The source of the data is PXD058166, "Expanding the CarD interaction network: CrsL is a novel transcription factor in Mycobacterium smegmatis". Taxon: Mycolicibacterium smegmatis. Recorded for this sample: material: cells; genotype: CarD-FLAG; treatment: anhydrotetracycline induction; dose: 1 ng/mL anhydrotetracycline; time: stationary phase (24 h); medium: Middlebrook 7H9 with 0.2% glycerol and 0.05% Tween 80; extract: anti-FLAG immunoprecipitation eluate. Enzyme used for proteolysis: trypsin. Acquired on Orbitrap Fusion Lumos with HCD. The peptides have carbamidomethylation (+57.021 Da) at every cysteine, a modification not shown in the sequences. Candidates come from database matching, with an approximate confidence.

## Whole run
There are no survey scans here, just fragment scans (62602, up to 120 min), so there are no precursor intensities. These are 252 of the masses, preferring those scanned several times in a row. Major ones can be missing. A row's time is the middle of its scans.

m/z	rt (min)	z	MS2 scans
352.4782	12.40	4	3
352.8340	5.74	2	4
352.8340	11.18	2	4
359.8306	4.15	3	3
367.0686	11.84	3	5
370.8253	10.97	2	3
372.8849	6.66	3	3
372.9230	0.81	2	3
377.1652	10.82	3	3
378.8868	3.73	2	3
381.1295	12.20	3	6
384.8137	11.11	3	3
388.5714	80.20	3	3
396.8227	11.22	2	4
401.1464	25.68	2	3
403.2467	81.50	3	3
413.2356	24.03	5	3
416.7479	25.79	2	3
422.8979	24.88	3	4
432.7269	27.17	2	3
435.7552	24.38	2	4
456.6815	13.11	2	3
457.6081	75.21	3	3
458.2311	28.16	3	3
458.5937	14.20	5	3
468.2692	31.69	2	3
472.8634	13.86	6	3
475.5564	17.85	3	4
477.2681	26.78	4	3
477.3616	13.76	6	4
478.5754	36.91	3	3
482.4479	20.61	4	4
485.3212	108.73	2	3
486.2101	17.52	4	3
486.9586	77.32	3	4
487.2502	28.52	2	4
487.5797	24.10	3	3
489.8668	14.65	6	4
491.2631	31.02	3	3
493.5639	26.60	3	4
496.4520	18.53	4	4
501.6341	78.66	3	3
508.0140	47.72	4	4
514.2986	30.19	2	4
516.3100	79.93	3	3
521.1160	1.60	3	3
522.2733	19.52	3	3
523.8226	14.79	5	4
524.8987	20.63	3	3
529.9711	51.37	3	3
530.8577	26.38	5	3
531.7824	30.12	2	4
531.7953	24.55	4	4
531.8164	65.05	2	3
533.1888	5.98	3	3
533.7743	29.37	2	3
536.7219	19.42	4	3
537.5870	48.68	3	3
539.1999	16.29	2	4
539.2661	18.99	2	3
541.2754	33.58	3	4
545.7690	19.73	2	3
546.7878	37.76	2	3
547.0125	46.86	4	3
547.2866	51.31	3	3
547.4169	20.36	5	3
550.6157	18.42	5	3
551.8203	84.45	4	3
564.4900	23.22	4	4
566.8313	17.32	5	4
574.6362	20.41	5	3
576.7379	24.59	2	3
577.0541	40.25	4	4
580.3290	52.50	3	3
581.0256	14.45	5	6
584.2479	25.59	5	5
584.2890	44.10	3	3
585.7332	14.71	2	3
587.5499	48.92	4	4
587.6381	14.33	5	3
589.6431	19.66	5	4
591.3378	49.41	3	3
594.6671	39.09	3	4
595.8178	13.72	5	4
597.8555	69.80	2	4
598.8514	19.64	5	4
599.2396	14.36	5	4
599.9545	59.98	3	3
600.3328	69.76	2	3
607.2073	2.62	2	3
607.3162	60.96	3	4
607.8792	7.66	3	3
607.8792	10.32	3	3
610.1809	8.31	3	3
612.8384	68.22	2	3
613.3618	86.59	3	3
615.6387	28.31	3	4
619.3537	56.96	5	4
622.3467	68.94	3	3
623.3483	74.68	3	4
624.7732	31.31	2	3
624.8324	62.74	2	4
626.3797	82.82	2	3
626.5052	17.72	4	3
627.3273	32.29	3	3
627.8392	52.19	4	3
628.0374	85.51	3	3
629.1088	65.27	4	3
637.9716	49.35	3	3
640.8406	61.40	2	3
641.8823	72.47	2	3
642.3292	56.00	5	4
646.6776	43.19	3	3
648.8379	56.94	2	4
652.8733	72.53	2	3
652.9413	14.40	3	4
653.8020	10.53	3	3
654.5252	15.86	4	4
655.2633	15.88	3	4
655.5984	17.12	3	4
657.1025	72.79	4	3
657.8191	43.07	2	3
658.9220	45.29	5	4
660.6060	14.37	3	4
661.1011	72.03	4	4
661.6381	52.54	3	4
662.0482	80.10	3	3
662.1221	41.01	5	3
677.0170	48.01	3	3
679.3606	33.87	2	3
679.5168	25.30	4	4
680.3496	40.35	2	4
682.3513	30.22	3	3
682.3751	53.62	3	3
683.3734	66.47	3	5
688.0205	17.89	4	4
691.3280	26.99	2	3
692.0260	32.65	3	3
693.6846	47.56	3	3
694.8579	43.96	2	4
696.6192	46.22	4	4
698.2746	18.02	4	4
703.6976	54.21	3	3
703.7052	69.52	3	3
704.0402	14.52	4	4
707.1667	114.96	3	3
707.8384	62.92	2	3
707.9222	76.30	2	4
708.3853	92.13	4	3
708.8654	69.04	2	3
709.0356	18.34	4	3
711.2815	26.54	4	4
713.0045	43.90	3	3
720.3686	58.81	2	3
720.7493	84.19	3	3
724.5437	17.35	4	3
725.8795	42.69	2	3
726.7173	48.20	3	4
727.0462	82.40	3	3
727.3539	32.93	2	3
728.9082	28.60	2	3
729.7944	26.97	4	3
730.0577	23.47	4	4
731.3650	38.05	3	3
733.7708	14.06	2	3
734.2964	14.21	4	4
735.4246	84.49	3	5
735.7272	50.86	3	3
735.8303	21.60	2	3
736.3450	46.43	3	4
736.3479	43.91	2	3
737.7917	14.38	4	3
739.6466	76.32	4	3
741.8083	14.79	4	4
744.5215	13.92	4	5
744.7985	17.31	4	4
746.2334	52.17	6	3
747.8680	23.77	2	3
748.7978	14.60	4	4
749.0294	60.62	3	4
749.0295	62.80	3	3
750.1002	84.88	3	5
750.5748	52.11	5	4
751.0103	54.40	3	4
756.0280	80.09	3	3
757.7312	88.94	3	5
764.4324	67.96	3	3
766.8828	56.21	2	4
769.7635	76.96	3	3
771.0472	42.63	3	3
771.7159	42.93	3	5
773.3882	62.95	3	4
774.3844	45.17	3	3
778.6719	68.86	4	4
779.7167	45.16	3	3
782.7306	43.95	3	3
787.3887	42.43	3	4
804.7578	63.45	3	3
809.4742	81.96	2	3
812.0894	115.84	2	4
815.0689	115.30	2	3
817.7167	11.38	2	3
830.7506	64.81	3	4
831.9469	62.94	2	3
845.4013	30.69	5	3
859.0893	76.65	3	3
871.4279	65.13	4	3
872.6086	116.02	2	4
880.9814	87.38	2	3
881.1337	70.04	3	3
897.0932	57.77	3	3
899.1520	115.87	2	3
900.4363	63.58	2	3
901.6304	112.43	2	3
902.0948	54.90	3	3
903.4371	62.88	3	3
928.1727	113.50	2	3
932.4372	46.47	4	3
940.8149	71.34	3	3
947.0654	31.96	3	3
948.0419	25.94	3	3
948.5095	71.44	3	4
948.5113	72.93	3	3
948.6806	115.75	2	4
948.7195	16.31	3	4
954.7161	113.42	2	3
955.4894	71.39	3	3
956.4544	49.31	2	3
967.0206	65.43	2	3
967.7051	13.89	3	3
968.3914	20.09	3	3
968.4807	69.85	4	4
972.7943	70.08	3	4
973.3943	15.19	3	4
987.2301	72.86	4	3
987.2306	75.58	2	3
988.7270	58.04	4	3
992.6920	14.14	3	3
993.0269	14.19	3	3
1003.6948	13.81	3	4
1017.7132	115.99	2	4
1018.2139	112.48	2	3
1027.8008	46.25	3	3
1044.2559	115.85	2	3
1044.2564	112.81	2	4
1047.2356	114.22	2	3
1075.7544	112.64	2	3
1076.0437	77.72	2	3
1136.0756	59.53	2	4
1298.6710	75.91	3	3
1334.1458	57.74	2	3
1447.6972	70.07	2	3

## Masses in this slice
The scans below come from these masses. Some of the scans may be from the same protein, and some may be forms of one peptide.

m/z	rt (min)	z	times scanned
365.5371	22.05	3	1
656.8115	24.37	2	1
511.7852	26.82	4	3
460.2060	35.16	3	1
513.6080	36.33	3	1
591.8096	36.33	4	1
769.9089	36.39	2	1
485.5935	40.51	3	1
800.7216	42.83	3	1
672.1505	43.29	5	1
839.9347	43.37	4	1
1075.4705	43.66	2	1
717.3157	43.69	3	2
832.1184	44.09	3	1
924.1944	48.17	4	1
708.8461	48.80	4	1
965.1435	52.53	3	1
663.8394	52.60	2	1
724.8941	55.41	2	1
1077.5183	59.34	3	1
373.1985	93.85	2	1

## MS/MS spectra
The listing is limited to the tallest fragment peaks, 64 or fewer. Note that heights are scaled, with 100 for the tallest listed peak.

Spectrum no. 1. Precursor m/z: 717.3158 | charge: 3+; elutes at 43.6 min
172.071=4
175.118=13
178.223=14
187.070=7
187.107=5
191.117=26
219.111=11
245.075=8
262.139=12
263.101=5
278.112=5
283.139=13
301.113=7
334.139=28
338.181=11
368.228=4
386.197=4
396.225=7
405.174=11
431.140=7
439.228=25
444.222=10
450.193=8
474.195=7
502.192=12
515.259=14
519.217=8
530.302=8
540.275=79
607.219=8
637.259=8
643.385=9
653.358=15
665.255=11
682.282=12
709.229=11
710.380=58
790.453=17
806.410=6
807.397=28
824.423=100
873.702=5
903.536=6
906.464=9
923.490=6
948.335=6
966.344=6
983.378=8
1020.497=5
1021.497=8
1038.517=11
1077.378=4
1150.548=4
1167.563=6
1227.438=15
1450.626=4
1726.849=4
Annotated peaks: 172.071 int. NG, 175.118 y1, 187.070 int. DA, 191.117 a2, 219.111 b2, 245.075 int. ED, 263.101 int. FD, 278.112 int. NY, 301.113 int. DAN, 334.139 b3, 338.181 y2, 405.174 b4, 431.140 int. DGEE, 439.228 y3, 502.192 b5-NH3, 519.217 b5, 540.275 y4, 653.358 y5, 665.255 b6-NH3, 682.282 b6, 710.380 y6, 806.410 y7-H2O, 807.397 y7-NH3, 824.423 y7, 906.464 y8-NH3, 923.490 y8, 966.344 b9-NH3, 983.378 b9, 1021.497 y9-NH3, 1038.517 y9, 1167.563 y10, 1227.438 b11, 1450.626 y13-H2O
Sequence: AFDANYDGEEDVNGLTTYR, very strong, 99%

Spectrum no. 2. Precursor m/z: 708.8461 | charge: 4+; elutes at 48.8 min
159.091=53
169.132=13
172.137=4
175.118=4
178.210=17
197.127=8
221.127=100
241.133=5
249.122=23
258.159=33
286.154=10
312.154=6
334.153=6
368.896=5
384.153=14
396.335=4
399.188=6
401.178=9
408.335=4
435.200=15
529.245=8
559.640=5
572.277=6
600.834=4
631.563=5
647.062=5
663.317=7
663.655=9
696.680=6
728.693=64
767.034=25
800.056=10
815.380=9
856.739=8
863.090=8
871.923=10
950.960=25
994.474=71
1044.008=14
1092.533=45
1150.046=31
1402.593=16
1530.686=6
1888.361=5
Annotated peaks: 159.091 imm W, 169.132 int. PV-CO, 175.118 y1, 197.127 int. PV, 221.127 a2, 249.122 b2, 258.159 int. WV-CO, 286.154 int. WV, 312.154 int. VDP, 334.153 int. FW, 399.188 int. DPVS, 401.178 int. WVD, 435.200 b3, 529.245 y8++, 572.277 y4, 663.317 y17+++, 663.655 y17+++ 13C, 728.693 y19+++, 767.034 y20+++, 800.056 y21+++, 815.380 y13++, 871.923 y14++, 950.960 y16++, 994.474 y17++, 1044.008 y18++, 1092.533 y19++, 1150.046 y20++, 1402.593 y11, 1530.686 y12
Sequence: TFWVDPVSGTIVKSEEHGYQYYAR, very strong, 99%

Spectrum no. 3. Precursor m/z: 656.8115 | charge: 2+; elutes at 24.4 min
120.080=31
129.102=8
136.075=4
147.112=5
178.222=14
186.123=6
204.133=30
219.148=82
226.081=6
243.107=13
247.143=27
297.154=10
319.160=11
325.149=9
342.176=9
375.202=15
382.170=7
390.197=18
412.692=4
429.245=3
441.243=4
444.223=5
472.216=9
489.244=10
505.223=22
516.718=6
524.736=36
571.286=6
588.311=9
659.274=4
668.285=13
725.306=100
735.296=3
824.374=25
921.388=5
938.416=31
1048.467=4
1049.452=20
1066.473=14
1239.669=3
Annotated peaks: 120.080 imm F, 129.102 y1-H2O, 136.075 imm Y, 147.112 y1, 186.123 y2-H2O, 204.133 y2, 219.148 a2, 243.107 int. QN, 247.143 b2, 319.160 y3, 342.176 int. VQN, 375.202 b3, 390.197 y4, 412.692 y8++, 441.243 int. VQNV, 472.216 b4-NH3, 489.244 b4, 505.223 y5, 524.736 y10-H2O++, 571.286 b5-NH3, 588.311 b5, 668.285 y6, 725.306 y7, 824.374 y8, 921.388 y9-NH3, 938.416 y9, 1048.467 y10-H2O, 1049.452 y10-NH3, 1066.473 y10
Sequence: FVQNVGYDADGK, very strong, 99%

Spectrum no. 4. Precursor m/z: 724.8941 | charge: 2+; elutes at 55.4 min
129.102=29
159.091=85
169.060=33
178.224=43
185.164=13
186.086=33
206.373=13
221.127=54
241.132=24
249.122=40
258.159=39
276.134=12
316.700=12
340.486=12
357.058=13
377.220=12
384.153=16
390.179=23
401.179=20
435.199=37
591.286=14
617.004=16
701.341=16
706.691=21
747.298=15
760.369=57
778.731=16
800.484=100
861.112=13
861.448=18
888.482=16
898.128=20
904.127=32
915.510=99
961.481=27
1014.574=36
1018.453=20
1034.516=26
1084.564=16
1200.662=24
Annotated peaks: 129.102 y1-H2O, 159.091 imm W, 221.127 a2, 249.122 b2, 401.179 int. WVD, 435.199 b3, 800.484 y8, 915.510 y9, 1014.574 y10, 1200.662 y11
Sequence: TFWVDPVSGTIVK, strong, 90%

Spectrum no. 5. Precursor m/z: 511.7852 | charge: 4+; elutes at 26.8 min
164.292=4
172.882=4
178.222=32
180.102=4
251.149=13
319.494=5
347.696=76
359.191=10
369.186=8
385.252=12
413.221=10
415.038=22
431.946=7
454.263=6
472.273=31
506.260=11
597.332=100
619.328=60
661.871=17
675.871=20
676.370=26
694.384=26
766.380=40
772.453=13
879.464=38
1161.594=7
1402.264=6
Annotated peaks: 180.102 b3++, 347.696 y6++, 359.191 b3, 369.186 int. PDR, 385.252 y3, 413.221 b11+++, 454.263 b4-H2O, 472.273 b4, 597.332 y5, 619.328 b11++, 675.871 b12++, 676.370 y6-H2O, 694.384 y6
Sequence: TEKLPAQRPTDLPPDRPI, strong, 90%

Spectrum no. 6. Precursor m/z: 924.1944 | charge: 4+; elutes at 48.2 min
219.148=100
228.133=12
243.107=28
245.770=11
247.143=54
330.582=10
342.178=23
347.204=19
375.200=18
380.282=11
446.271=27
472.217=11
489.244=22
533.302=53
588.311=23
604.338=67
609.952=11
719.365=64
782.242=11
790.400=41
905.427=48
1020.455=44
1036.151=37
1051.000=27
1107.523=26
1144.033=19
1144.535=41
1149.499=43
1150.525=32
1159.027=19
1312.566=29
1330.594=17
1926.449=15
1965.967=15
Compared with scan 3, the neutral mass is about 2381.14 Da heavier. Recurring here: scan 3's b2, b3, b4 and b5.
Annotated peaks: 219.148 a2, 228.133 int. VQ, 243.107 int. QN, 247.143 b2, 342.178 int. VQN, 347.204 y3, 375.200 b3, 446.271 y4, 472.217 b4-NH3, 489.244 b4, 533.302 y5, 588.311 b5, 604.338 y6, 719.365 y7, 790.400 y8, 905.427 y9, 1020.455 y10, 1036.151 y29+++, 1051.000 y19++, 1144.033 y21++, 1144.535 y21++ 13C, 1149.499 y11, 1312.566 y12
Sequence: FVQNVGYDADGKLADPIKYSSLYEDDADASVTAR, strong, 90%

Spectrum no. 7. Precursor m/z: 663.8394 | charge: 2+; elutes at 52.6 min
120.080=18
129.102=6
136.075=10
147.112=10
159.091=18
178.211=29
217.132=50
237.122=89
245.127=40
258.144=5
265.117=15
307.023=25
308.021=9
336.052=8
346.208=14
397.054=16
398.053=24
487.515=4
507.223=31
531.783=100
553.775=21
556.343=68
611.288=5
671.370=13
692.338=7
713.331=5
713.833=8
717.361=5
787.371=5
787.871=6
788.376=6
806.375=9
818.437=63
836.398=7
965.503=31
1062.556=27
Annotated peaks: 120.080 imm F, 129.102 y1-H2O, 136.075 imm Y, 147.112 y1, 217.132 int. PF-CO, 237.122 a2, 245.127 int. PF, 258.144 y2-NH3, 265.117 b2, 346.208 y3, 507.223 int. PFFD, 531.783 y9++, 556.343 y5, 671.370 y6, 717.361 int. PFFDPI, 818.437 y7, 965.503 y8, 1062.556 y9
Sequence: TYPFFDPIAQK, very strong, 99%

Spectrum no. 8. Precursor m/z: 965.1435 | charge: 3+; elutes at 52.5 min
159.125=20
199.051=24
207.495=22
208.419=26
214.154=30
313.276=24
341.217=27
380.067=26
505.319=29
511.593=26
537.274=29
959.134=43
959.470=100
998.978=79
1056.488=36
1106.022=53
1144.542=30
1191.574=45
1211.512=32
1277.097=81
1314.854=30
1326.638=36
Annotated peaks: 214.154 a2, 341.217 b3, 959.134 precursor-H2O+++, 959.470 precursor-NH3+++, 998.978 y19++, 1056.488 y20++, 1106.022 y21++, 1277.097 y25++, 1326.638 y26++
Sequence: QLVGDGLVDTIVTGDDVSDTAARGEAYR, weak, 60%

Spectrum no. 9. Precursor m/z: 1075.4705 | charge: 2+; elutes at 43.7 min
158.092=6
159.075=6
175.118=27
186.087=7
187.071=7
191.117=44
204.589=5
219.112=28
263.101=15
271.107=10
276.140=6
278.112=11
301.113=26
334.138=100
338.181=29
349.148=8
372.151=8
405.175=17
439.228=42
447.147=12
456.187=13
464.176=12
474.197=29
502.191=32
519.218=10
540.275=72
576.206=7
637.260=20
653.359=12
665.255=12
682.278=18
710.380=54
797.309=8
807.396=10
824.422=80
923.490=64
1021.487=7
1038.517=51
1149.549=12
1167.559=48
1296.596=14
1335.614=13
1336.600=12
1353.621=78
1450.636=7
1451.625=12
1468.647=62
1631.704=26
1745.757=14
The same neutral mass as scan 1, at another charge and at about the same time. Recurring here: scan 1's y3, y4, y5, y6, y7, y8, y9 and y10.
Annotated peaks: 158.092 y1-NH3, 159.075 int. DA-CO, 175.118 y1, 186.087 int. AN, 187.071 int. DA, 191.117 a2, 219.112 b2, 263.101 int. FD, 278.112 int. NY, 301.113 int. DAN, 334.138 b3, 338.181 y2, 349.148 int. ANY, 405.175 b4, 439.228 y3, 464.176 int. DANY, 502.191 b5-NH3, 519.218 b5, 540.275 y4, 653.359 y5, 665.255 b6-NH3, 682.278 b6, 710.380 y6, 797.309 b7, 807.396 y7-NH3, 824.422 y7, 923.490 y8, 1021.487 y9-NH3, 1038.517 y9, 1149.549 y10-H2O, 1167.559 y10, 1296.596 y11, 1335.614 y12-H2O, 1336.600 y12-NH3, 1353.621 y12, 1450.636 y13-H2O, 1451.625 y13-NH3, 1468.647 y13, 1631.704 y14, 1745.757 y15
Sequence: AFDANYDGEEDVNGLTTYR, very strong, 99%

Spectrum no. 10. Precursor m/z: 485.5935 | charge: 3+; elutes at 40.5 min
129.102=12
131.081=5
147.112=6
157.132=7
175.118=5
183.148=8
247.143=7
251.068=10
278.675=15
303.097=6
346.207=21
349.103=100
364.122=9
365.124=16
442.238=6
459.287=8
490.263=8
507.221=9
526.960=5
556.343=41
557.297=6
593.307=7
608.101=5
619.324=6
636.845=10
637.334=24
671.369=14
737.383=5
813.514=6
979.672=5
Compared with scan 7, this peptide measures about 128.09 Da heavier. Shared peaks include that scan's y1, y3, y5 and y6.
Annotated peaks: 129.102 y1-H2O, 147.112 y1, 278.675 y5++, 346.207 y3, 459.287 y4, 490.263 b4, 507.221 int. PFFD, 556.343 y5, 619.324 b5-H2O, 637.334 b5, 671.369 y6
Sequence: KTYPFFDPIAQK, very strong, 99%

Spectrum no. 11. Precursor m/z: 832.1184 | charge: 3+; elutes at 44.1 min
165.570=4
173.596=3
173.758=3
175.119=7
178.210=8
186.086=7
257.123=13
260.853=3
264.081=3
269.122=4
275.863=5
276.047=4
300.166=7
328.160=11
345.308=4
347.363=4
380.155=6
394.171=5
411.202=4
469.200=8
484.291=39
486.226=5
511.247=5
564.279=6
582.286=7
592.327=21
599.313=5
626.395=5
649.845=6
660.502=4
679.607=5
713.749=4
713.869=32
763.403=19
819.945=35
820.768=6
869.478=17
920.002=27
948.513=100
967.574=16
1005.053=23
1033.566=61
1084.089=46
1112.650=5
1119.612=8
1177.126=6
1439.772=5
Annotated peaks: 175.119 y1, 186.086 int. AN, 257.123 b3, 300.166 a4, 328.160 b4, 469.200 b6-NH3, 484.291 y10++, 486.226 b6, 582.286 b7-NH3, 592.327 y12++, 599.313 b7, 626.395 y6, 649.845 y13++, 713.869 y15++, 763.403 y16++, 819.945 y17++, 869.478 y18++, 920.002 y19++, 948.513 y20++, 967.574 y10, 1005.053 y21++, 1033.566 y22++, 1084.089 y23++, 1119.612 y24++
Sequence: AANATGLGTVLVGADTDGAGRPAIAVR, very strong, 99%

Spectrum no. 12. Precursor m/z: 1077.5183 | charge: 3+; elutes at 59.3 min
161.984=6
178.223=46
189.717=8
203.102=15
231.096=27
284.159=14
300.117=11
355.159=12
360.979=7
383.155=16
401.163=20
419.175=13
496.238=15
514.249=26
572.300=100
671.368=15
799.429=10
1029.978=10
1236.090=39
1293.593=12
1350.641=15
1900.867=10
Annotated peaks: 203.102 a2, 231.096 b2, 300.117 b3-H2O, 355.159 int. PGAE, 401.163 b4-H2O, 419.175 b4, 514.249 b5-H2O, 572.300 y6, 671.368 y7, 799.429 y8, 1236.090 y24++, 1293.593 y25++
Sequence: TESTLIDPGLDTADHGFFDTQGIQVPGAEAK, weak, 60%

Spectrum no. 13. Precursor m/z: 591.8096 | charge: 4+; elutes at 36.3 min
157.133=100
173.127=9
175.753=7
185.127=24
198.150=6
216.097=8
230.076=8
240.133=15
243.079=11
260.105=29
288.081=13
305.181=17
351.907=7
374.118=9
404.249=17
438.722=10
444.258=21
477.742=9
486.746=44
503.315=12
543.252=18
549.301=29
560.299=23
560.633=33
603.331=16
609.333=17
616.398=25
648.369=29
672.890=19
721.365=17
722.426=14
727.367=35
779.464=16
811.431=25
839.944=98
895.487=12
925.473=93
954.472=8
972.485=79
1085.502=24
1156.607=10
Annotated peaks: 157.133 a2, 185.127 b2, 216.097 int. TN, 374.118 int. EDE, 477.742 y8-H2O++, 486.746 y8++, 560.299 y15+++, 560.633 y15+++ 13C, 609.333 y5, 727.367 y19+++, 839.944 y15++, 954.472 y8-H2O, 972.485 y8, 1156.607 y10
Sequence: AIEDEKPPTNIALPHEGLTYR, strong, 90%
Likely interfering peptide: DGDDYLVVASK [z=2] - 288.081 b3, 305.181 y3, 404.249 y4, 503.315 y5, 616.398 y6, 779.464 y7

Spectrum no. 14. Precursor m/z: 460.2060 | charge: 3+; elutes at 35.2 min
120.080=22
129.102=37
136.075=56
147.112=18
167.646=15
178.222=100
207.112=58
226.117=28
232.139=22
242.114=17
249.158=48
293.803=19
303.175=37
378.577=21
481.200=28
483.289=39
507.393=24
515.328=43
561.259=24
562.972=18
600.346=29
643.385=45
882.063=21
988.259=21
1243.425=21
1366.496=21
Annotated peaks: nothing assigned
Sequence: no reliable match

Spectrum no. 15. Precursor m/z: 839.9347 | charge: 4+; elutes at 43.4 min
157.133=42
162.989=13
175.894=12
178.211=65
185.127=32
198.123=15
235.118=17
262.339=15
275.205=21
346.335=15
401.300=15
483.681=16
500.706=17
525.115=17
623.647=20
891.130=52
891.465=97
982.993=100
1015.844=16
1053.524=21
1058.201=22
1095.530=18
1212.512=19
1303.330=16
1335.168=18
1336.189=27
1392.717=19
Against scan 13, this peptide measures about 992.50 Da heavier. The peaks in common include that scan's b2. Shifted by that mass, divided by the ion's charge: scan 13's y8++ to 982.993 (y16++ here), y15++ to 1336.189 (y23++ here), y15+++ to 891.130 (y23+++ here), y19+++ to 1058.201 (y27+++ here).
Annotated peaks: 157.133 a2, 185.127 b2, 235.118 int. PH, 275.205 y2, 891.130 y23+++, 891.465 y23+++ 13C, 982.993 y16++, 1058.201 y27+++, 1095.530 b10, 1336.189 y23++, 1392.717 b13
Sequence: AIEDEKPPTNIALPHEGLTYRFPFDTEKK, weak, 60%

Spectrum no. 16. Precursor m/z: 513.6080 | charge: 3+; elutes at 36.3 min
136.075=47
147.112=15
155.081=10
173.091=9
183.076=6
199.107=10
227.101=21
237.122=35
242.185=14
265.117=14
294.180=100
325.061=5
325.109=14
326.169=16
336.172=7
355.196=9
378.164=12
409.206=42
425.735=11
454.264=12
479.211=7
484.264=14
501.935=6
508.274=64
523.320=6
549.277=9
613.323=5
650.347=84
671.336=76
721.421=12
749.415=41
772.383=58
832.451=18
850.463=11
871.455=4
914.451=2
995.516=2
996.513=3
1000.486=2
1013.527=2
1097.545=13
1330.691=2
Annotated peaks: 136.075 imm Y, 147.112 y1, 173.091 a2, 183.076 b2-H2O, 199.107 int. PE-CO, 227.101 int. PE, 237.122 int. TY-CO, 242.185 int. LK, 265.117 int. TY, 294.180 y2, 326.169 b6-NH3++, 336.172 y5++, 355.196 int. KPE, 378.164 int. YVD, 409.206 y3, 425.735 b8-H2O++, 454.264 int. KPEV, 479.211 int. TYVD, 508.274 y4, 549.277 y9++, 613.323 y10++, 650.347 b6-H2O, 671.336 y5, 749.415 b7-H2O, 772.383 y6, 850.463 b8-H2O, 871.455 y7, 1000.486 y8, 1013.527 b9-H2O, 1097.545 y9
Sequence: EALKPEVTYVDFK, very strong, 99%

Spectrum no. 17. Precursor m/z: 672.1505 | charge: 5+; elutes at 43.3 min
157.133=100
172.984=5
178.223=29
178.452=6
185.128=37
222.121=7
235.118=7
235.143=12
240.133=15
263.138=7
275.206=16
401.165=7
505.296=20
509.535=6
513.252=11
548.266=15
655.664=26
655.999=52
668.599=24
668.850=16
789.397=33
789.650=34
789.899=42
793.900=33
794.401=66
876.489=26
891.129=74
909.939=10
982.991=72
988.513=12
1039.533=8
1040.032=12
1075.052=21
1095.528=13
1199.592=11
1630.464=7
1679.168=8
Compared with scan 13, the neutral mass is about 992.51 Da heavier. Recurring here: scan 13's b2. Shifted by that mass, divided by the ion's charge: scan 13's y8++ to 982.991 (y16++ here), y15+++ to 891.129 (y23+++ here).
Annotated peaks: 157.133 a2, 185.128 b2, 235.118 int. PH, 275.206 y2, 505.296 y4, 548.266 b10++, 655.664 y16+++, 655.999 y16+++ 13C, 891.129 y23+++, 982.991 y16++, 1039.533 y17++, 1040.032 y17++ 13C, 1075.052 y18++, 1095.528 b10
Sequence: AIEDEKPPTNIALPHEGLTYRFPFDTEKK, strong, 90%

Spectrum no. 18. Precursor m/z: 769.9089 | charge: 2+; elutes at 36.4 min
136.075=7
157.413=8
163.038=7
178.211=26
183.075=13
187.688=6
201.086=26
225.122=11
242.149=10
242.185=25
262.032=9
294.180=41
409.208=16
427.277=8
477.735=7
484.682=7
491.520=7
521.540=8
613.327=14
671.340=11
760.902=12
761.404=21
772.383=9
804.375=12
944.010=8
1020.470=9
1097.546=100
The same neutral mass as scan 16, in a different charge state and at about the same time. Shared peaks include that scan's y2, y3, y5, y6, y9 and y10++.
Annotated peaks: 136.075 imm Y, 183.075 b2-H2O, 201.086 b2, 242.185 int. LK, 294.180 y2, 409.208 y3, 613.327 y10++, 671.340 y5, 760.902 precursor-H2O++, 761.404 precursor-NH3++, 772.383 y6, 1097.546 y9
Sequence: EALKPEVTYVDFK, very strong, 99%

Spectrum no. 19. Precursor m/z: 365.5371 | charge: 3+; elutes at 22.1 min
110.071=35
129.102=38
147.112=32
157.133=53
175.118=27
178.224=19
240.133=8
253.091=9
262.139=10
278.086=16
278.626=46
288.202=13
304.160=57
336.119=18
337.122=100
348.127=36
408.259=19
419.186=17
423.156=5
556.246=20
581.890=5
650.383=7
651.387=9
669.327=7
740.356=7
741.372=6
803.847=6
Annotated peaks: 110.071 imm H, 175.118 y1, 278.626 y4++, 304.160 y2, 408.259 b4-H2O, 419.186 y3, 556.246 y4, 669.327 y5
Sequence: QLLALHDER, very strong, 99%

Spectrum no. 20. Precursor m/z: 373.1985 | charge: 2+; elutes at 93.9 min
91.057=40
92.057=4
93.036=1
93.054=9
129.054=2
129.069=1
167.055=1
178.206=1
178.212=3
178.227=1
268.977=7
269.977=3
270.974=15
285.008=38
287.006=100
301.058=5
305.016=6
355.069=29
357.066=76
Annotated peaks: nothing assigned
Sequence: unassigned

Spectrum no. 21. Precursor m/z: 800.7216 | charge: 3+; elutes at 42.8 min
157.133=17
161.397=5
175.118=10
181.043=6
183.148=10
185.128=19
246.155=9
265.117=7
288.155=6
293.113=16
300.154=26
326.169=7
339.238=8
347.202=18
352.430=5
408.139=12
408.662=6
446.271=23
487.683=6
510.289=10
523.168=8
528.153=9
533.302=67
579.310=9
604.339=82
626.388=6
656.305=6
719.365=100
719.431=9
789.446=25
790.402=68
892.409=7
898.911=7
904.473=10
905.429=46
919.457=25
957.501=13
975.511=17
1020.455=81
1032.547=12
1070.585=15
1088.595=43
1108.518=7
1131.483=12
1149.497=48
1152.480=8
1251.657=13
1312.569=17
Relative to scan 6, this peptide measures about 1293.61 Da lighter. Recurring here: scan 6's y5, y6, y7, y8, y9, y10, y11 and y12.
Annotated peaks: 157.133 a2, 175.118 y1, 185.128 b2, 246.155 y2, 265.117 int. YE-CO, 288.155 int. SSL, 293.113 int. YE, 300.154 b3, 326.169 int. DPI, 339.238 int. PIK, 347.202 y3, 408.139 int. YED, 446.271 y4, 510.289 b5, 523.168 int. YEDD, 533.302 y5, 604.339 y6, 719.365 y7, 790.402 y8, 898.911 b16++, 905.429 y9, 957.501 b9-H2O, 975.511 b9, 1020.455 y10, 1070.585 b10-H2O, 1088.595 b10, 1108.518 y20++, 1131.483 y11-H2O, 1149.497 y11, 1251.657 b11, 1312.569 y12
Sequence: LADPIKYSSLYEDDADASVTAR, very strong, 99%

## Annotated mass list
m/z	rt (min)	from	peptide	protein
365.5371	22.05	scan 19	QLLALHDER	HAD-superfamily protein hydrolase subfamily protein IA, variant 3, putative (A0QSI9)
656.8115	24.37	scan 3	FVQNVGYDADGK	Conserved membrane protein (I7G1K3)
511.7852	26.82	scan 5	TEKLPAQRPTDLPPDRPI	Conserved membrane protein (I7G1K3)
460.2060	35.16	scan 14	no label	-
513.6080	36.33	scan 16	EALKPEVTYVDFK	Conserved membrane protein (I7G1K3)
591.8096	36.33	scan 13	AIEDEKPPTNIALPHEGLTYR	Conserved membrane protein (I7G1K3)
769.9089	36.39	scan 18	EALKPEVTYVDFK	Conserved membrane protein (I7G1K3)
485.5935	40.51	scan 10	KTYPFFDPIAQK	Conserved membrane protein (I7G1K3)
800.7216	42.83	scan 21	LADPIKYSSLYEDDADASVTAR	Conserved membrane protein (I7G1K3)
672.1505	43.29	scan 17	AIEDEKPPTNIALPHEGLTYRFPFDTEKK	Conserved membrane protein (I7G1K3)
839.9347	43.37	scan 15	AIEDEKPPTNIALPHEGLTYRFPFDTEKK (uncertain)	Conserved membrane protein (I7G1K3), if the peptide is right
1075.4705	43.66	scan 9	AFDANYDGEEDVNGLTTYR	Conserved membrane protein (I7G1K3)
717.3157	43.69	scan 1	AFDANYDGEEDVNGLTTYR	Conserved membrane protein (I7G1K3)
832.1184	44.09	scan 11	AANATGLGTVLVGADTDGAGRPAIAVR	HAD-superfamily protein hydrolase subfamily protein IA, variant 3, putative (A0QSI9)
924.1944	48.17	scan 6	FVQNVGYDADGKLADPIKYSSLYEDDADASVTAR	Conserved membrane protein (I7G1K3)
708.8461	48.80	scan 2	TFWVDPVSGTIVKSEEHGYQYYAR	Conserved membrane protein (I7G1K3)
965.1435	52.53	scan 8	QLVGDGLVDTIVTGDDVSDTAARGEAYR (uncertain)	HAD-superfamily protein hydrolase subfamily protein IA, variant 3, putative (A0QSI9), if the peptide is right
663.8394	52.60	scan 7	TYPFFDPIAQK	Conserved membrane protein (I7G1K3)
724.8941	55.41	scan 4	TFWVDPVSGTIVK	Conserved membrane protein (I7G1K3)
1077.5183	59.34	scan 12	TESTLIDPGLDTADHGFFDTQGIQVPGAEAK (uncertain)	Conserved membrane protein (I7G1K3), if the peptide is right
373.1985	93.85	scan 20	no label	-

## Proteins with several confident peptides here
- Scans 1, 2, 3, 4, 5, 6, 7, 9, 10, 13, 16, 17, 18 and 21: 12 peptides of Conserved membrane protein (MSMEI_0310, I7G1K3). These scans cover residues 139-231, 256-292 and 377-394 of its 394 residues. Scans 12 and 15 may belong here too.
- Scans 11 and 19: 2 peptides of HAD-superfamily protein hydrolase subfamily protein IA, variant 3, putative (MSMEG_1495, A0QSI9). These scans cover residues 77-85 and 218-244 of its 274 residues. Scan 8 may belong here too.